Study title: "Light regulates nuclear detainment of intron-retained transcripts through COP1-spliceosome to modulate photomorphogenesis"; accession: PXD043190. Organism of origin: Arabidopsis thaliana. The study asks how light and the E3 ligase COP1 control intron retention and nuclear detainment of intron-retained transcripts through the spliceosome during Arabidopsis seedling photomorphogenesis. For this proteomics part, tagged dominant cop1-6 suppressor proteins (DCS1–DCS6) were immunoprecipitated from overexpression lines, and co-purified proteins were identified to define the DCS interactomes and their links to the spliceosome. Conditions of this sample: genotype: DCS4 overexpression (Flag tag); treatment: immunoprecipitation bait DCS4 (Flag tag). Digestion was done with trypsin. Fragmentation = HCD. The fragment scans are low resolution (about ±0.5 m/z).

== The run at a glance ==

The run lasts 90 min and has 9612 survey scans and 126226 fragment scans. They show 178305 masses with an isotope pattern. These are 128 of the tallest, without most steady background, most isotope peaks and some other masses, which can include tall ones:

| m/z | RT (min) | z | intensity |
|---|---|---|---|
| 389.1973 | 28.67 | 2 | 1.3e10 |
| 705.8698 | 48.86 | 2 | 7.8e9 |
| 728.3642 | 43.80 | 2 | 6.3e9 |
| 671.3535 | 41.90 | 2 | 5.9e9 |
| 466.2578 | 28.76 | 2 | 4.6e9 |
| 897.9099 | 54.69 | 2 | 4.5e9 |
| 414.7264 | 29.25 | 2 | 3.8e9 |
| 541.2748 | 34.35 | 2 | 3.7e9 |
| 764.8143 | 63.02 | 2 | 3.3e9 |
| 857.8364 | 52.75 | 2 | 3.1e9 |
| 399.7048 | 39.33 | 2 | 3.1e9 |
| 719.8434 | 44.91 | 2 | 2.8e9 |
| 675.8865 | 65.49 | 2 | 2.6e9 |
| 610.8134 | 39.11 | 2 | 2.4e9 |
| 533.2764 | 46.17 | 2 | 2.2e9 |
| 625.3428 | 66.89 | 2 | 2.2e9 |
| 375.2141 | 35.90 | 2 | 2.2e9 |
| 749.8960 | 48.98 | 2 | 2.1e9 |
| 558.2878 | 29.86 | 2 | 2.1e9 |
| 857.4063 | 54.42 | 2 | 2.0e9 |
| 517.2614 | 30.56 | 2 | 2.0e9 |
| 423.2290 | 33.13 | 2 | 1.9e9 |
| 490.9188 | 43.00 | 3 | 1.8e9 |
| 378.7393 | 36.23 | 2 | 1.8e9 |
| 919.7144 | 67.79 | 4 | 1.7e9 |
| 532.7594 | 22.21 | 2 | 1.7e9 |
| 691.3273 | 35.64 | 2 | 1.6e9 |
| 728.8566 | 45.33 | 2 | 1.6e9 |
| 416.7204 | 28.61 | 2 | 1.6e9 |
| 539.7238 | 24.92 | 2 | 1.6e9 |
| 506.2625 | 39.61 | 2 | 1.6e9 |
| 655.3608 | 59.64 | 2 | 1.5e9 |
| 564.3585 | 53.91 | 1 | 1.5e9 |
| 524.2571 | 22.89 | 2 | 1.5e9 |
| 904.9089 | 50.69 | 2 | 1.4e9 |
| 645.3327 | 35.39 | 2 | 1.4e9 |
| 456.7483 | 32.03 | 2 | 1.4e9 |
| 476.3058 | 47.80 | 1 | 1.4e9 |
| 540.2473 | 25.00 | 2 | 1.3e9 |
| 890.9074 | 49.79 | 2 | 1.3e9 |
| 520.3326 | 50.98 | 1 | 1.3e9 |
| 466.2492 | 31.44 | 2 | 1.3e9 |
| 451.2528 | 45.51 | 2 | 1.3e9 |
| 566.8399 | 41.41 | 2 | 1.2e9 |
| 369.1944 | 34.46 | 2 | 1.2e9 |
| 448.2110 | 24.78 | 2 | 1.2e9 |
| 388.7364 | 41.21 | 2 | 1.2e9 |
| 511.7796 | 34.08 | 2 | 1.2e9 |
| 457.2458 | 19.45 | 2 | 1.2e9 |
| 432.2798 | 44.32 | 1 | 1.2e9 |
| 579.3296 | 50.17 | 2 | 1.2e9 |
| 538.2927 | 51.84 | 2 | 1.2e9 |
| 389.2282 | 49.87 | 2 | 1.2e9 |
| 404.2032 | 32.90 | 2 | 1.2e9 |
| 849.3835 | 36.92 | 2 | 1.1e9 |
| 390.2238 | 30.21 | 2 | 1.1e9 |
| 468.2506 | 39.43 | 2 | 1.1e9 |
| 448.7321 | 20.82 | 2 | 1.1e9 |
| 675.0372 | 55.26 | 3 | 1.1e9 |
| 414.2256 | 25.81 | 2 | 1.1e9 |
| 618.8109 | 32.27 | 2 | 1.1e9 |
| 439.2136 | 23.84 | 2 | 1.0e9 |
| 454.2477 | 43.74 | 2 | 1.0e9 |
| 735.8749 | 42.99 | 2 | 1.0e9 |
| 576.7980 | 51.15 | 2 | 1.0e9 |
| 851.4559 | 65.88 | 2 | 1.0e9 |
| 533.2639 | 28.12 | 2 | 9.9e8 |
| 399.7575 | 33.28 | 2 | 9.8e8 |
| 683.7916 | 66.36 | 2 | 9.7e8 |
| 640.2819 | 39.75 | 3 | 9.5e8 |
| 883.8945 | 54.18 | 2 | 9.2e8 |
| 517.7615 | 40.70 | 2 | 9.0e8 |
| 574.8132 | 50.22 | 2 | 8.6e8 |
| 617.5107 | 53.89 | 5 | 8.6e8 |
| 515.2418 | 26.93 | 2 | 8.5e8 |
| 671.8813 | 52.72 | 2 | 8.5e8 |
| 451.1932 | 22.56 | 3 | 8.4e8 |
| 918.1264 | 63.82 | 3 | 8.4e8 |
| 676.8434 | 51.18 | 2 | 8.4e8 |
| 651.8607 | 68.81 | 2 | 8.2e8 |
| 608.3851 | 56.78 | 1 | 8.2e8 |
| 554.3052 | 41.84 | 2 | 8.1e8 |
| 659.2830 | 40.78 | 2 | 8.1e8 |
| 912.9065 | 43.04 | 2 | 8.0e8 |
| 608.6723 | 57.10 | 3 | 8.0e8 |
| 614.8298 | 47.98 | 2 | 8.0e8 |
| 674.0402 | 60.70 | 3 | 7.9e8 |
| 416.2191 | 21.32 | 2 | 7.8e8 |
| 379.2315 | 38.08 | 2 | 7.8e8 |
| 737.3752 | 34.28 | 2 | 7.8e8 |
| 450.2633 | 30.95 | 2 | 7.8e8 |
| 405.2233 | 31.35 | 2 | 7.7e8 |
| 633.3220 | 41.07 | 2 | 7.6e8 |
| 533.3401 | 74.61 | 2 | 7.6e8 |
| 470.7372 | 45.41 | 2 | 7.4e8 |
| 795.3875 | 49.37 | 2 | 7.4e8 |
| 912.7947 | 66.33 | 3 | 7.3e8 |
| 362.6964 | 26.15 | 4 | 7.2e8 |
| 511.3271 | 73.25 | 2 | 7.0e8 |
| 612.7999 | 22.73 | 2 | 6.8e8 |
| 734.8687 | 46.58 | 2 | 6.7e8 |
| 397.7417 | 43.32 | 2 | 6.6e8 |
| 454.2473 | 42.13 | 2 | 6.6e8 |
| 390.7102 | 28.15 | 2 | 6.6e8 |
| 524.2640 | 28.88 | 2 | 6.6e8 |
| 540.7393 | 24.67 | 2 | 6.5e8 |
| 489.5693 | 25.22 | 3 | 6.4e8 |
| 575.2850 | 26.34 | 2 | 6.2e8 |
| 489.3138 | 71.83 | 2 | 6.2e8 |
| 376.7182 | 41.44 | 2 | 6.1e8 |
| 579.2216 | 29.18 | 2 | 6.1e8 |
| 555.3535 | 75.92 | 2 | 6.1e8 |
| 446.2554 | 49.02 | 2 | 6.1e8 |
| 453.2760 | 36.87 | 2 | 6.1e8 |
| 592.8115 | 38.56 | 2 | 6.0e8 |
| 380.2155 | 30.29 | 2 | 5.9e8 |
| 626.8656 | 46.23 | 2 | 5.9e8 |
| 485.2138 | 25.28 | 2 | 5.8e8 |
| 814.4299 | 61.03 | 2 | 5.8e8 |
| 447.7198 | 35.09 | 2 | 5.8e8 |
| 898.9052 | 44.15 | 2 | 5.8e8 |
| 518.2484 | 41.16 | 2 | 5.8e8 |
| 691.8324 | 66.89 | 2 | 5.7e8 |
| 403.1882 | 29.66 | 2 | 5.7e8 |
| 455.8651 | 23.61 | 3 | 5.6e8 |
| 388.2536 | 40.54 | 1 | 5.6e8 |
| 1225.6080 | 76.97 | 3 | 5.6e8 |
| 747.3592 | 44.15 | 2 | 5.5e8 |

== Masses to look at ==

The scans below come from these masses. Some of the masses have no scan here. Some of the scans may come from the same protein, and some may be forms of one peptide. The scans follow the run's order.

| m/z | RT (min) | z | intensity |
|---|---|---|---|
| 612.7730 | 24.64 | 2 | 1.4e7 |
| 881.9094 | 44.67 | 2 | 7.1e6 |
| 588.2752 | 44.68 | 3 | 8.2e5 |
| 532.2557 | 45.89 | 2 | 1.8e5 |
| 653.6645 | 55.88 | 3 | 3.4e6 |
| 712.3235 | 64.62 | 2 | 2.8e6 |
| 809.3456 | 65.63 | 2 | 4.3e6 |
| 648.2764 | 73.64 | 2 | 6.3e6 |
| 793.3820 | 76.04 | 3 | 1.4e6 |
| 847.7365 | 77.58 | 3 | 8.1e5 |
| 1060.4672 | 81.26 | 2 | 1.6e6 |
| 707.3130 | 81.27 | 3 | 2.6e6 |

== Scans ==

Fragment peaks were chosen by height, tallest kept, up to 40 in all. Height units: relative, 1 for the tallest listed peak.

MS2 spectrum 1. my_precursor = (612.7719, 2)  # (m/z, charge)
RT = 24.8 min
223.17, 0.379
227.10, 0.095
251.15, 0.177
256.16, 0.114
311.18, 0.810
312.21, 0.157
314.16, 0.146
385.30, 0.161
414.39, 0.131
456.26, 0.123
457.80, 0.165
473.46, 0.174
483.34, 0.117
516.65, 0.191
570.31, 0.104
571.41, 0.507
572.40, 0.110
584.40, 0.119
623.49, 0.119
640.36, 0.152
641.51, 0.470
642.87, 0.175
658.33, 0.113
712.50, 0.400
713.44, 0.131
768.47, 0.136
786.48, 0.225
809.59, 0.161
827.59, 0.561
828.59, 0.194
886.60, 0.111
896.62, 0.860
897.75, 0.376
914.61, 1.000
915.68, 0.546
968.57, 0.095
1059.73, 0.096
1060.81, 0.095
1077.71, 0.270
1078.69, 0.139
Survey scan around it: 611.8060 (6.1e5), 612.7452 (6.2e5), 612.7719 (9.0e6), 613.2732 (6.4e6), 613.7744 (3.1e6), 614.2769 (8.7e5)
Match: GAKPESAADSYE
ID confidence: confident, 99%
Source protein: Isoleucine--tRNA ligase, cytoplasmic (At4g10320, F4JLM5)
Fragment ions: [(914.61, "b10"), (896.62, "b10-H2O"), (311.18, "y2"), (827.59, "b9"), (915.68, "b10 M+1"), (641.51, "b7"), (712.50, "b8"), (897.75, "b10-H2O M+1"), (1077.71, "b11"), (828.59, "b9 M+1"), (809.59, "b9-H2O"), (1078.69, "b11 M+1"), (414.39, "b9++"), (713.44, "b8 M+1"), (584.40, "y5"), (623.49, "b7-H2O"), (483.34, "b5"), (886.60, "a10"), (570.31, "b6"), (1059.73, "b11-H2O"), (968.57, "y9")]

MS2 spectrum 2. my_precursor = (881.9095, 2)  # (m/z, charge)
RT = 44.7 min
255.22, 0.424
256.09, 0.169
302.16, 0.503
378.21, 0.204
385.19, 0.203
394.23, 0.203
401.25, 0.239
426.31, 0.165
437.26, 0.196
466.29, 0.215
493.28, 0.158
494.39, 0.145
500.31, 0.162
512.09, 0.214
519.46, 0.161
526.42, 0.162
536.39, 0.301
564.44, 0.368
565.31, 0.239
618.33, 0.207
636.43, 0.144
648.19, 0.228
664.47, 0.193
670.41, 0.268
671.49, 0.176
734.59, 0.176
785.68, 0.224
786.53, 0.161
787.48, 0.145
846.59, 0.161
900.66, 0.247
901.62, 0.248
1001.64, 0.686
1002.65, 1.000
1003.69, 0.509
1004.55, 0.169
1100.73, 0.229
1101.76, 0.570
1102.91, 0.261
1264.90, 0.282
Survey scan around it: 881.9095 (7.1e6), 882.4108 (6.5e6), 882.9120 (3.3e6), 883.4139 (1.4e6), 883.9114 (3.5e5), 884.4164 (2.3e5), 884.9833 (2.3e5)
Match: VVADDYVTDDSGTGIVH
ID confidence: confident, 99%
Source protein: Isoleucine--tRNA ligase, cytoplasmic (At4g10320, F4JLM5)
Fragment ions: [(1001.64, "y10"), (255.22, "y2"), (670.41, "y7"), (900.66, "y9"), (1100.73, "y11"), (785.68, "y8"), (385.19, "b4"), (734.59, "a7"), (500.31, "b5"), (526.42, "y5")]

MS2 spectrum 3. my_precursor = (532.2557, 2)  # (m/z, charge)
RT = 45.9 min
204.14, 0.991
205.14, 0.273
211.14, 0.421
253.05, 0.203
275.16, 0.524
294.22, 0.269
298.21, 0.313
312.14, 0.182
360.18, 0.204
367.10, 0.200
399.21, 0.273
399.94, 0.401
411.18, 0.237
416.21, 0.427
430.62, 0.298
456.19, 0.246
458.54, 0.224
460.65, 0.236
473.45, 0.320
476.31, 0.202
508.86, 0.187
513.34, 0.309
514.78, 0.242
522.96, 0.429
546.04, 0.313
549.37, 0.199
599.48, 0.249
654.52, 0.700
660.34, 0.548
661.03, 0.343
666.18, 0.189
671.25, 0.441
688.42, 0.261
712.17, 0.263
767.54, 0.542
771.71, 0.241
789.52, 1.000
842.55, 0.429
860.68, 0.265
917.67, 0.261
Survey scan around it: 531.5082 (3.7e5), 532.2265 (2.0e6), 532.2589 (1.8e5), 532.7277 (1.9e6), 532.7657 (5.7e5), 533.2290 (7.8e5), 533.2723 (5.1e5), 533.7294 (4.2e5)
Match: TPLSNFEAGQ
ID confidence: confident, 99%
Source protein: Isoleucine--tRNA ligase, cytoplasmic (At4g10320, F4JLM5)
Fragment ions: [(789.52, "b7"), (204.14, "y2"), (660.34, "b6"), (275.16, "y3"), (522.96, "parent-H2O++"), (842.55, "b8-H2O"), (513.34, "b5"), (399.21, "b4"), (294.22, "b3-H2O"), (860.68, "b8"), (917.67, "b9"), (312.14, "b3")]

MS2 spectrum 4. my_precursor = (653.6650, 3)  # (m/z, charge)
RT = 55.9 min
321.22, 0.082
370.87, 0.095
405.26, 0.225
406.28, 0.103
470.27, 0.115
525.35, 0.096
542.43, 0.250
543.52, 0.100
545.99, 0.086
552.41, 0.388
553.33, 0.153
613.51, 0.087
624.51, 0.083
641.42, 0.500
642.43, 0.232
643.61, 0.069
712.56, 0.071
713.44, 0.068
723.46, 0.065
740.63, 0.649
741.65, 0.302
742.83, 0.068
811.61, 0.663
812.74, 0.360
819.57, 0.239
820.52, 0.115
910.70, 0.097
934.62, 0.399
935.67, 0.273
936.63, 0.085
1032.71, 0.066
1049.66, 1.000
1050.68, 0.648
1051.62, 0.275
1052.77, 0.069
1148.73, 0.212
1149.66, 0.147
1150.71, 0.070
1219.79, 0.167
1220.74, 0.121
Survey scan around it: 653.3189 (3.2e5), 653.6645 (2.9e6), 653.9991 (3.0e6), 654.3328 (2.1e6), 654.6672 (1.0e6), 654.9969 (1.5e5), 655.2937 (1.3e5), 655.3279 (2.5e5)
Match: KGENLVVAVDDD(-h2o)GLFTER
ID confidence: possible, 60%
Other contenders: KGENLVVAVDD(-h2o)DGLFTER - unlikely, 20%; KGENLVVAVD(-h2o)DDGLFTER - unlikely, 5%
Source protein: Isoleucine--tRNA ligase, cytoplasmic (At4g10320, F4JLM5)
Fragment ions (top candidate): [(1049.66, "y9"), (811.61, "b8"), (740.63, "b7"), (1050.68, "y9 M+1"), (641.42, "b6"), (934.62, "y8"), (552.41, "y4"), (812.74, "b8 M+1"), (741.65, "b7 M+1"), (935.67, "y8 M+1"), (542.43, "b5"), (819.57, "y7"), (642.43, "b6 M+1"), (405.26, "y3"), (1148.73, "y10"), (1219.79, "y11 or b12-H2O"), (553.33, "y4 M+1"), (1149.66, "y10 M+1"), (820.52, "y7 M+1"), (543.52, "b5 M+1"), (910.70, "b9"), (525.35, "y9++ or b5-NH3"), (370.87, "b7++"), (613.51, "a6"), (624.51, "b6-NH3"), (321.22, "b6++"), (712.56, "a7"), (1032.71, "y9-NH3"), (723.46, "b7-NH3")]

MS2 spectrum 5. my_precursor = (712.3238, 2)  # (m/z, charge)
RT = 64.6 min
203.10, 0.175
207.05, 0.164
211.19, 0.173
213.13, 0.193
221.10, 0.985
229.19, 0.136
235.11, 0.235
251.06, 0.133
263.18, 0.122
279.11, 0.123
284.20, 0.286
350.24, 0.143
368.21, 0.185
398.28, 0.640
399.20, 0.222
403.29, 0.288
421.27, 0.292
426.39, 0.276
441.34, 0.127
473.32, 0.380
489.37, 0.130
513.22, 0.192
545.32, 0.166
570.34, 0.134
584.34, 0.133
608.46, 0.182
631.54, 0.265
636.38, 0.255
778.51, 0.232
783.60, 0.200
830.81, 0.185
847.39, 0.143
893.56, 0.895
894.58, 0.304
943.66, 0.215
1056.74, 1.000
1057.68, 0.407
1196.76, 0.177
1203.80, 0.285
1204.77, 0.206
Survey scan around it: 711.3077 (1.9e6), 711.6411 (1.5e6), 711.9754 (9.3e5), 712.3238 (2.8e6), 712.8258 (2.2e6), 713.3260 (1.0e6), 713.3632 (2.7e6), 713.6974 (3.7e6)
Match: KYEPLFDYFSD
ID confidence: confident, 99%
Source protein: Isoleucine--tRNA ligase, cytoplasmic (At4g10320, F4JLM5)
Fragment ions: [(1056.74, "b8"), (221.10, "y2"), (893.56, "b7"), (1057.68, "b8 M+1"), (894.58, "b7 M+1"), (421.27, "b3"), (403.29, "b3-H2O"), (1203.80, "b9"), (631.54, "b5"), (778.51, "b6"), (1204.77, "b9 M+1"), (513.22, "y4-H2O"), (368.21, "y3"), (203.10, "y2-H2O"), (350.24, "y3-H2O")]

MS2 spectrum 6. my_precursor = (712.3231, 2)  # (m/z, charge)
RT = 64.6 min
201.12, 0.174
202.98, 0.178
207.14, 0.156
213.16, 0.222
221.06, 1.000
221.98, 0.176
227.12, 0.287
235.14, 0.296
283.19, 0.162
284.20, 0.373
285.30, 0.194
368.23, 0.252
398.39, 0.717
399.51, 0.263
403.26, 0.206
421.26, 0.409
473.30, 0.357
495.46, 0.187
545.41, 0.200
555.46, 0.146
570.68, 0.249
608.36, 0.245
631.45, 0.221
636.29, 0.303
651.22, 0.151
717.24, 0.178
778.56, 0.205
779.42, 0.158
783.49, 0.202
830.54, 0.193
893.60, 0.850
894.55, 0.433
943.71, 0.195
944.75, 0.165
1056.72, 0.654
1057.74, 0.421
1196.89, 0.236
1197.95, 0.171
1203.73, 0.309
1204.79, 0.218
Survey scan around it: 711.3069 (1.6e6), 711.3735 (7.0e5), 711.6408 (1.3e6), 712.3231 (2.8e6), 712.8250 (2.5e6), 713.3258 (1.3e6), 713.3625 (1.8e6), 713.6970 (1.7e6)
Same precursor as scan 5 and at about the same time. Recurring here: scan 5's b3, b5, b6, b7, b8, b9, y2 and y3.
Match: KYEPLFDYFSD
ID confidence: confident, 99%
Source protein: Isoleucine--tRNA ligase, cytoplasmic (At4g10320, F4JLM5)
Fragment ions: [(221.06, "y2"), (893.60, "b7"), (1056.72, "b8"), (894.55, "b7 M+1"), (1057.74, "b8 M+1"), (421.26, "b3"), (1203.73, "b9"), (368.23, "y3"), (631.45, "b5"), (1204.79, "b9 M+1"), (403.26, "b3-H2O"), (778.56, "b6")]

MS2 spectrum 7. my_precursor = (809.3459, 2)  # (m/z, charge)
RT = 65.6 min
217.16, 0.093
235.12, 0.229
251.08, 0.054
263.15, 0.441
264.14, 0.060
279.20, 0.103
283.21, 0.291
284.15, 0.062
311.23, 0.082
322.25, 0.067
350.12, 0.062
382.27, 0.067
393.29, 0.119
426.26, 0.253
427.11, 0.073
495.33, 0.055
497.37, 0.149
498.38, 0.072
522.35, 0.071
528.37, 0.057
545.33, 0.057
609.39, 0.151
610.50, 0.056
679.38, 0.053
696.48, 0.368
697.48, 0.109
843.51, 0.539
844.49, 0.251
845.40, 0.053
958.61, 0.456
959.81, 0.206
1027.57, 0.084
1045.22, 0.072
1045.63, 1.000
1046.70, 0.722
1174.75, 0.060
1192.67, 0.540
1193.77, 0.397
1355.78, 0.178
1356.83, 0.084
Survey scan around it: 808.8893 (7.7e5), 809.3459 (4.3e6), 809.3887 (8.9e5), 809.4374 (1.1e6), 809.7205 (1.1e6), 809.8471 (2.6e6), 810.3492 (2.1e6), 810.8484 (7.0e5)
Match: FDYFSDFSSEAFR
ID confidence: confident, 99%
Source protein: Isoleucine--tRNA ligase, cytoplasmic (At4g10320, F4JLM5)
Fragment ions: [(1045.63, "y9"), (1046.70, "y9 M+1"), (1192.67, "y10"), (843.51, "y7"), (958.61, "y8"), (263.15, "b2"), (1193.77, "y10 M+1"), (696.48, "y6"), (426.26, "b3"), (844.49, "y7 M+1"), (235.12, "a2"), (1355.78, "y11"), (609.39, "y5"), (393.29, "y3"), (697.48, "y6 M+1"), (1027.57, "y9-H2O"), (1356.83, "y11 M+1"), (427.11, "b3 M+1"), (522.35, "y4"), (322.25, "y2"), (1174.75, "y10-H2O"), (545.33, "a4"), (610.50, "y5 M+1"), (679.38, "y6-NH3")]

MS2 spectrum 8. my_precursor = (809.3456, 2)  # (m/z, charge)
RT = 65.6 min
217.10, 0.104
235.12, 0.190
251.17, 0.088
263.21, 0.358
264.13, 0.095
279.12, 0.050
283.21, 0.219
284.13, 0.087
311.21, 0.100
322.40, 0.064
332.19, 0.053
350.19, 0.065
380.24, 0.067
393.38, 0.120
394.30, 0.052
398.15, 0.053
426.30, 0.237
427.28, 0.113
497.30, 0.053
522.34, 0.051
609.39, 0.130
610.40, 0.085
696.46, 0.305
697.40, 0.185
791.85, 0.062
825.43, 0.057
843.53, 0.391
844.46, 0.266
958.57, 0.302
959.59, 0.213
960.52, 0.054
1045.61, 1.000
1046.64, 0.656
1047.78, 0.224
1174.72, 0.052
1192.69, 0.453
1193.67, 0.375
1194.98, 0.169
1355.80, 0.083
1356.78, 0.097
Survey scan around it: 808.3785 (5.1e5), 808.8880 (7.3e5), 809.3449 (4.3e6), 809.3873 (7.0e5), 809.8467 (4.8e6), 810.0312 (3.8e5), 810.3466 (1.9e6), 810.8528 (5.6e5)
Same precursor as scan 7 and at about the same time. Shared peaks include that scan's y4, y5, y6, y7, y8, y9, y10 and y11.
Match: FDYFSDFSSEAFR
ID confidence: confident, 99%
Source protein: Isoleucine--tRNA ligase, cytoplasmic (At4g10320, F4JLM5)
Fragment ions: [(1045.61, "y9"), (1046.64, "y9 M+1"), (1192.69, "y10"), (843.53, "y7"), (1193.67, "y10 M+1"), (263.21, "b2"), (696.46, "y6"), (958.57, "y8"), (844.46, "y7 M+1"), (426.30, "b3"), (959.59, "y8 M+1"), (235.12, "a2"), (609.39, "y5"), (393.38, "y3"), (1355.80, "y11"), (322.40, "y2"), (825.43, "y7-H2O"), (398.15, "a3"), (1174.72, "y10-H2O"), (522.34, "y4")]

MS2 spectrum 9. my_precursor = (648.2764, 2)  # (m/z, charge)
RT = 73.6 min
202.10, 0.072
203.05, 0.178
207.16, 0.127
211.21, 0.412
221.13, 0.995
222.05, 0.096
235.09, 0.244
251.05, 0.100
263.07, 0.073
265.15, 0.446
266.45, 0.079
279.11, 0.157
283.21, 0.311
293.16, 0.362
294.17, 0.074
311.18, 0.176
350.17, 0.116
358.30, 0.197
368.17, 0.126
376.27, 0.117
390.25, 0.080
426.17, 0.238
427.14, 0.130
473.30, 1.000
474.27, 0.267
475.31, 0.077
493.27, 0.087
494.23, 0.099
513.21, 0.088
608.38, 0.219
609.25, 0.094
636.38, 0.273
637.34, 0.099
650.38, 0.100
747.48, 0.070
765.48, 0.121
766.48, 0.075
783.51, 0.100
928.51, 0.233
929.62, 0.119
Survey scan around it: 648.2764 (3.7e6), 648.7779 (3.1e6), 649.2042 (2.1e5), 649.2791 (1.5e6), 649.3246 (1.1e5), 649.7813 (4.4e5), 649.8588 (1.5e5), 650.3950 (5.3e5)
Relative to scan 6, this peptide measures about 128.09 Da lighter. Recurring here: that scan's y2 and y3. Moved by the same mass: that scan's b3 to 293.16 (b2 here), b6 to 650.38 (b5 here), b7 to 765.48 (b6 here), b8 to 928.51 (b7 here).
Match: YEPLFDYFSD
ID confidence: confident, 99%
Source protein: Isoleucine--tRNA ligase, cytoplasmic (At4g10320, F4JLM5)
Fragment ions: [(221.13, "y2"), (265.15, "a2"), (293.16, "b2"), (928.51, "b7"), (203.05, "y2-H2O"), (368.17, "y3"), (765.48, "b6"), (929.62, "b7 M+1"), (350.17, "y3-H2O"), (650.38, "b5"), (513.21, "y4-H2O"), (390.25, "b3"), (766.48, "b6 M+1"), (747.48, "b6-H2O")]

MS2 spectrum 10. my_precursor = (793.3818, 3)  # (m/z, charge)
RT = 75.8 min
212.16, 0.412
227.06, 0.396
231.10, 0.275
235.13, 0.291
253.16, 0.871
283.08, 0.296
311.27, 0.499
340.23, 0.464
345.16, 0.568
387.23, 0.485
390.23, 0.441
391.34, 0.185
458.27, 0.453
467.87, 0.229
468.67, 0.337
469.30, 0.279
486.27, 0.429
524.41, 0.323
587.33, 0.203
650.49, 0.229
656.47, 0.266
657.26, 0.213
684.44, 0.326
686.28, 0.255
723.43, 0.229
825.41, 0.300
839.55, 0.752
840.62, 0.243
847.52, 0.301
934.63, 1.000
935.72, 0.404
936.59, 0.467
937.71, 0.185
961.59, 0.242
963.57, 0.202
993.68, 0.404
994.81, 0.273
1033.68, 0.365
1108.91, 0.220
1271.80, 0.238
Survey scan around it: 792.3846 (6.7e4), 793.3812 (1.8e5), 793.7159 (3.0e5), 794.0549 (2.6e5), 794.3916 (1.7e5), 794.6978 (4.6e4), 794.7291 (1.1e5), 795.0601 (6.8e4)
Match: TENLPEYIFYDGPPFATGLPH
ID confidence: confident, 99%
Source protein: Isoleucine--tRNA ligase, cytoplasmic (At4g10320, F4JLM5)
Fragment ions: [(253.16, "y2"), (839.55, "y8"), (345.16, "b3"), (936.59, "y9"), (458.27, "b4"), (212.16, "y4++"), (993.68, "y10"), (684.44, "b6"), (524.41, "y5"), (847.52, "b7"), (235.13, "y2-H2O"), (231.10, "b2"), (994.81, "y10 M+1"), (656.47, "a6"), (840.62, "y8 M+1"), (1271.80, "y12"), (937.71, "y9 M+1")]

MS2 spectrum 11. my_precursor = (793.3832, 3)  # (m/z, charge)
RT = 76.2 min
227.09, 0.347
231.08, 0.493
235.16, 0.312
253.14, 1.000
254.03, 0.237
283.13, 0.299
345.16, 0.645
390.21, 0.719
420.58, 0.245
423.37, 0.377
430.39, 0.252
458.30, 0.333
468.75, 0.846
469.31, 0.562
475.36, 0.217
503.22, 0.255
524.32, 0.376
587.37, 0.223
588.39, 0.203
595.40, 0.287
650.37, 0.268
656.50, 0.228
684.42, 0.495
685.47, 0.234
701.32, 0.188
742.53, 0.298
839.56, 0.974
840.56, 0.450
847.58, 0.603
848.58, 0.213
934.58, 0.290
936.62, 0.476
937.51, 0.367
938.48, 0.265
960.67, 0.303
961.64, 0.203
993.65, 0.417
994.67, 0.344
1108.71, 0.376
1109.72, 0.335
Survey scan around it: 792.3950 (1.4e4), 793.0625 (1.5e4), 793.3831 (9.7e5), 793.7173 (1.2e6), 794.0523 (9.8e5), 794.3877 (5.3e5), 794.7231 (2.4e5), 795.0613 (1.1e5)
The same precursor as scan 10 and at about the same time. The peaks in common include scan 10's b4, b6, b7, y2, y5, y8, y9 and y10.
Match: TENLPEYIFYDGPPFATGLPH
ID confidence: confident, 99%
Source protein: Isoleucine--tRNA ligase, cytoplasmic (At4g10320, F4JLM5)
Fragment ions: [(253.14, "y2"), (839.56, "y8"), (345.16, "b3"), (847.58, "b7"), (684.42, "b6"), (231.08, "b2"), (936.62, "y9"), (840.56, "y8 M+1"), (993.65, "y10"), (423.37, "y4"), (1108.71, "y11"), (524.32, "y5"), (1109.72, "y11 M+1"), (458.30, "b4"), (235.16, "y2-H2O"), (960.67, "b8"), (742.53, "y7"), (595.40, "y6"), (430.39, "a4"), (420.58, "y8++"), (685.47, "b6 M+1"), (656.50, "a6"), (848.58, "b7 M+1"), (961.64, "b8 M+1")]

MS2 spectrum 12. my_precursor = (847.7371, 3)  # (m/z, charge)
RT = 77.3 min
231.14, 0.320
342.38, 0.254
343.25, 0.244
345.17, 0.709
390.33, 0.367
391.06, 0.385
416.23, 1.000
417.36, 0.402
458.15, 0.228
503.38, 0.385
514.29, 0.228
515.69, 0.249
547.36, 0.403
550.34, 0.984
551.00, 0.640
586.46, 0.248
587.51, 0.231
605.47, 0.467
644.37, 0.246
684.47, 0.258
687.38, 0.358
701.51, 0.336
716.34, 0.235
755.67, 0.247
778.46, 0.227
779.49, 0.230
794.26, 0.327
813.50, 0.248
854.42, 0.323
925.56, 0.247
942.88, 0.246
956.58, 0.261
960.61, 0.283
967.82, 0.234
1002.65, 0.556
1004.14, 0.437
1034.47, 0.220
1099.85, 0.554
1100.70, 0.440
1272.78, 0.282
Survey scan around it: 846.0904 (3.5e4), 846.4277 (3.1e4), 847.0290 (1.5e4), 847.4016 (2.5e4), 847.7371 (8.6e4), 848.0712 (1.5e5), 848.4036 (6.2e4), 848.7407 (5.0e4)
Compared with scan 11, the neutral mass is about 163.06 Da heavier. The peaks in common include that scan's b2, b3, b4, b6 and b8. Moved by the same mass: that scan's y2 to 416.23 (y3 here), y4 to 586.46 (y5 here), y5 to 687.38 (y6 here), y8 to 1002.65 (y9 here).
Match: TENLPEYIFYDGPPFATGLPHY
ID confidence: probable, 90%
Source protein: Isoleucine--tRNA ligase, cytoplasmic (At4g10320, F4JLM5)
Fragment ions: [(416.23, "y3"), (550.34, "y10++"), (345.17, "b3"), (1002.65, "y9"), (687.38, "y6"), (231.14, "b2"), (960.61, "b8"), (684.47, "b6"), (586.46, "y5"), (458.15, "b4")]

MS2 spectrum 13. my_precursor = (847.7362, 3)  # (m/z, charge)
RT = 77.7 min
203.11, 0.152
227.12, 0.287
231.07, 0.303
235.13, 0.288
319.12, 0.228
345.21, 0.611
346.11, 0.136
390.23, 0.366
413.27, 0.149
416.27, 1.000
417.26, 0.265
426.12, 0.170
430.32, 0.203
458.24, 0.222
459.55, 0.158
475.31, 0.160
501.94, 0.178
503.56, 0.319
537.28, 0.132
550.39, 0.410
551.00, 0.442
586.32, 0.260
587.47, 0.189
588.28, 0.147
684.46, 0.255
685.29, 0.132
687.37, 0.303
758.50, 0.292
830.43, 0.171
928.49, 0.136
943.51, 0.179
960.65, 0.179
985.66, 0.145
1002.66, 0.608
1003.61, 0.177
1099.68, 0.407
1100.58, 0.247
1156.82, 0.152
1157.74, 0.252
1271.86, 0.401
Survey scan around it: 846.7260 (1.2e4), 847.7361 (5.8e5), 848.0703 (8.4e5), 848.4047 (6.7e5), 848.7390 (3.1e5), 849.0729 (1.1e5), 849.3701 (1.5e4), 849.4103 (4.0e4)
The same precursor as scan 12 and at about the same time. Shared peaks include that scan's b4, b6, b8, y3, y5, y6, y9 and y10++.
Match: TENLPEYIFYDGPPFATGLPHY
ID confidence: confident, 99%
Source protein: Isoleucine--tRNA ligase, cytoplasmic (At4g10320, F4JLM5)
Fragment ions: [(416.27, "y3"), (345.21, "b3"), (1002.66, "y9"), (550.39, "y10++"), (1099.68, "y10"), (1271.86, "y12"), (687.37, "y6"), (231.07, "b2"), (758.50, "y7"), (417.26, "y3 M+1"), (586.32, "y5"), (684.46, "b6"), (1100.58, "y10 M+1"), (319.12, "y2"), (458.24, "b4"), (430.32, "a4"), (943.51, "b8-NH3"), (960.65, "b8"), (501.94, "y9++"), (1003.61, "y9 M+1"), (830.43, "b7-NH3"), (203.11, "a2"), (537.28, "b5-H2O"), (685.29, "b6 M+1")]

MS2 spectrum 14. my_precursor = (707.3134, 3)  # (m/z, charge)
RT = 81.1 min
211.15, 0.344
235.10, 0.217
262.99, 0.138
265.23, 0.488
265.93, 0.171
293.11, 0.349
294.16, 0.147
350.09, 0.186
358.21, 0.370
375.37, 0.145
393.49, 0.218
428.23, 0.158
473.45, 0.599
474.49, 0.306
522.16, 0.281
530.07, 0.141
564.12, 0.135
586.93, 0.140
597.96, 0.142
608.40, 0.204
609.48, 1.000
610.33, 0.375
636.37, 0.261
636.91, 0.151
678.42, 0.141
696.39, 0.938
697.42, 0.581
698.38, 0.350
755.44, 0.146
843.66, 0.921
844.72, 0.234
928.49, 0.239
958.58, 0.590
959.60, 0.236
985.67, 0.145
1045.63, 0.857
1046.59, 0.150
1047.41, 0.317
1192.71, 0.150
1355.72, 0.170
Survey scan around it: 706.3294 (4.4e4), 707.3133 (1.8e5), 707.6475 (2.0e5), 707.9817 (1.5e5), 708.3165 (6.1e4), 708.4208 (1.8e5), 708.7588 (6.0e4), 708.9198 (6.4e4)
Against scan 7, this peptide measures about 502.24 Da heavier. The peaks in common include scan 7's y4, y5, y6, y7, y8, y9, y10 and y11. Moved by the same mass: scan 7's b3 to 928.49 (b7 here).
Match: YEPLFDYFSDFSSEAFR
ID confidence: confident, 99%
Source protein: Isoleucine--tRNA ligase, cytoplasmic (At4g10320, F4JLM5)
Fragment ions: [(609.48, "y5"), (696.39, "y6"), (843.66, "y7"), (1045.63, "y9"), (958.58, "y8"), (265.23, "a2"), (610.33, "y5 M+1"), (293.11, "b2"), (522.16, "y4"), (928.49, "b7"), (959.60, "y8 M+1"), (844.72, "y7 M+1"), (393.49, "y3"), (1355.72, "y11"), (1192.71, "y10"), (1046.59, "y9 M+1"), (375.37, "y3-H2O"), (678.42, "y11++ or y6-H2O")]

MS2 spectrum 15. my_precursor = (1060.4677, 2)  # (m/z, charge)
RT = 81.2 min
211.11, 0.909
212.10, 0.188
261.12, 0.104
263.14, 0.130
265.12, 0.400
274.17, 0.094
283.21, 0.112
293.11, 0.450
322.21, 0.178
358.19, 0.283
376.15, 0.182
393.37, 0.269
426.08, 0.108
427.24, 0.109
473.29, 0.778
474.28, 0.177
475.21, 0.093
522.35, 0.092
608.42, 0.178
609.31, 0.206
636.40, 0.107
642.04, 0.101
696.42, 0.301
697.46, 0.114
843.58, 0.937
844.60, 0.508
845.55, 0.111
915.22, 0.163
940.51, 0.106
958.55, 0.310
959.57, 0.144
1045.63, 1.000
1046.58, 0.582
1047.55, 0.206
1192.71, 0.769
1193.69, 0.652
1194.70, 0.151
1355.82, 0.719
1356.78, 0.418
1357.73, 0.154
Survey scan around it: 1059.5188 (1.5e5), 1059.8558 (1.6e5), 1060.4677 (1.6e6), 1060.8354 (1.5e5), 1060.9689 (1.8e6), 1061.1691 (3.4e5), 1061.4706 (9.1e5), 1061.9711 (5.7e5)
Same neutral mass as scan 14, in a different charge state and at about the same time. Shared peaks include scan 14's y4, y5, y6, y7, y8, y9, y10 and y11.
Match: YEPLFDYFSDFSSEAFR
ID confidence: confident, 99%
Source protein: Isoleucine--tRNA ligase, cytoplasmic (At4g10320, F4JLM5)
Fragment ions: [(1045.63, "y9"), (843.58, "y7"), (1192.71, "y10"), (1355.82, "y11"), (1193.69, "y10 M+1"), (1046.58, "y9 M+1"), (844.60, "y7 M+1"), (293.11, "b2"), (1356.78, "y11 M+1"), (265.12, "a2"), (958.55, "y8"), (696.42, "y6"), (393.37, "y3"), (609.31, "y5"), (322.21, "y2"), (959.57, "y8 M+1"), (697.46, "y6 M+1"), (940.51, "y8-H2O"), (522.35, "y4")]

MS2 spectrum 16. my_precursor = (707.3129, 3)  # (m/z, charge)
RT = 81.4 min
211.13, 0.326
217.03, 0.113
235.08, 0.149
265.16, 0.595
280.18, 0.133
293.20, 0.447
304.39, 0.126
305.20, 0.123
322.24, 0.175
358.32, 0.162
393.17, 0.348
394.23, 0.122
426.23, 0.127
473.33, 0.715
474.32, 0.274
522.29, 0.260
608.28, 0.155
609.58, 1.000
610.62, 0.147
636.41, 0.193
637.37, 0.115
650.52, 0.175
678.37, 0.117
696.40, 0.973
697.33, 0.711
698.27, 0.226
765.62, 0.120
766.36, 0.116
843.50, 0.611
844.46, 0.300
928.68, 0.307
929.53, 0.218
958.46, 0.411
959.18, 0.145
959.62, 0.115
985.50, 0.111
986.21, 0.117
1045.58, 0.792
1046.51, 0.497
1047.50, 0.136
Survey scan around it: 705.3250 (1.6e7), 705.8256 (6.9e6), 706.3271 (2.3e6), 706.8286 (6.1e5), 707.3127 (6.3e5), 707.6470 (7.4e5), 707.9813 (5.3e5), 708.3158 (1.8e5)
Same precursor as scan 14 and at about the same time. Shared peaks include that scan's b2, y3, y4, y5, y6, y7, y8 and y9.
Match: YEPLFDYFSDFSSEAFR
ID confidence: confident, 99%
Source protein: Isoleucine--tRNA ligase, cytoplasmic (At4g10320, F4JLM5)
Fragment ions: [(609.58, "y5"), (696.40, "y6"), (1045.58, "y9"), (843.50, "y7"), (265.16, "a2"), (1046.51, "y9 M+1"), (293.20, "b2"), (958.46, "y8"), (393.17, "y3"), (844.46, "y7 M+1"), (522.29, "y4"), (322.24, "y2"), (650.52, "b5"), (610.62, "y5 M+1"), (394.23, "y3 M+1"), (678.37, "y11++ or y6-H2O")]

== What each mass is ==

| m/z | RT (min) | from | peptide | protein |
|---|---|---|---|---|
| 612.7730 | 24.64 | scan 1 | GAKPESAADSYE | At4g10320 |
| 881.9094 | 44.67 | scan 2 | VVADDYVTDDSGTGIVH | At4g10320 |
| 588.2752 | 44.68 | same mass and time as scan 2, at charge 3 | VVADDYVTDDSGTGIVH | At4g10320 |
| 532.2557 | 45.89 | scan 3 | TPLSNFEAGQ | At4g10320 |
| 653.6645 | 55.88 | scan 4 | KGENLVVAVDDD(-h2o)GLFTER (site uncertain) | At4g10320 |
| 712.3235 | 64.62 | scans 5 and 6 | KYEPLFDYFSD | At4g10320 |
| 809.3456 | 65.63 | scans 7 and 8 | FDYFSDFSSEAFR | At4g10320 |
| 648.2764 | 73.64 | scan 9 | YEPLFDYFSD | At4g10320 |
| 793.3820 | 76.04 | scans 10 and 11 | TENLPEYIFYDGPPFATGLPH | At4g10320 |
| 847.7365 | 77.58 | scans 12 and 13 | TENLPEYIFYDGPPFATGLPHY | At4g10320 |
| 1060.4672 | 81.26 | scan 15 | YEPLFDYFSDFSSEAFR | At4g10320 |
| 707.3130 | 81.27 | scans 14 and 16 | YEPLFDYFSDFSSEAFR | At4g10320 |

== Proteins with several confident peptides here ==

- Scans 1, 2, 3, 4, 5, 6, 7, 8, 9, 10, 11, 12, 13, 14, 15 and 16: 10 peptides of Isoleucine--tRNA ligase, cytoplasmic (At4g10320, F4JLM5). These scans cover residues 36-57, 188-197, 294-305, 319-353 and 374-391 of its 1190 residues.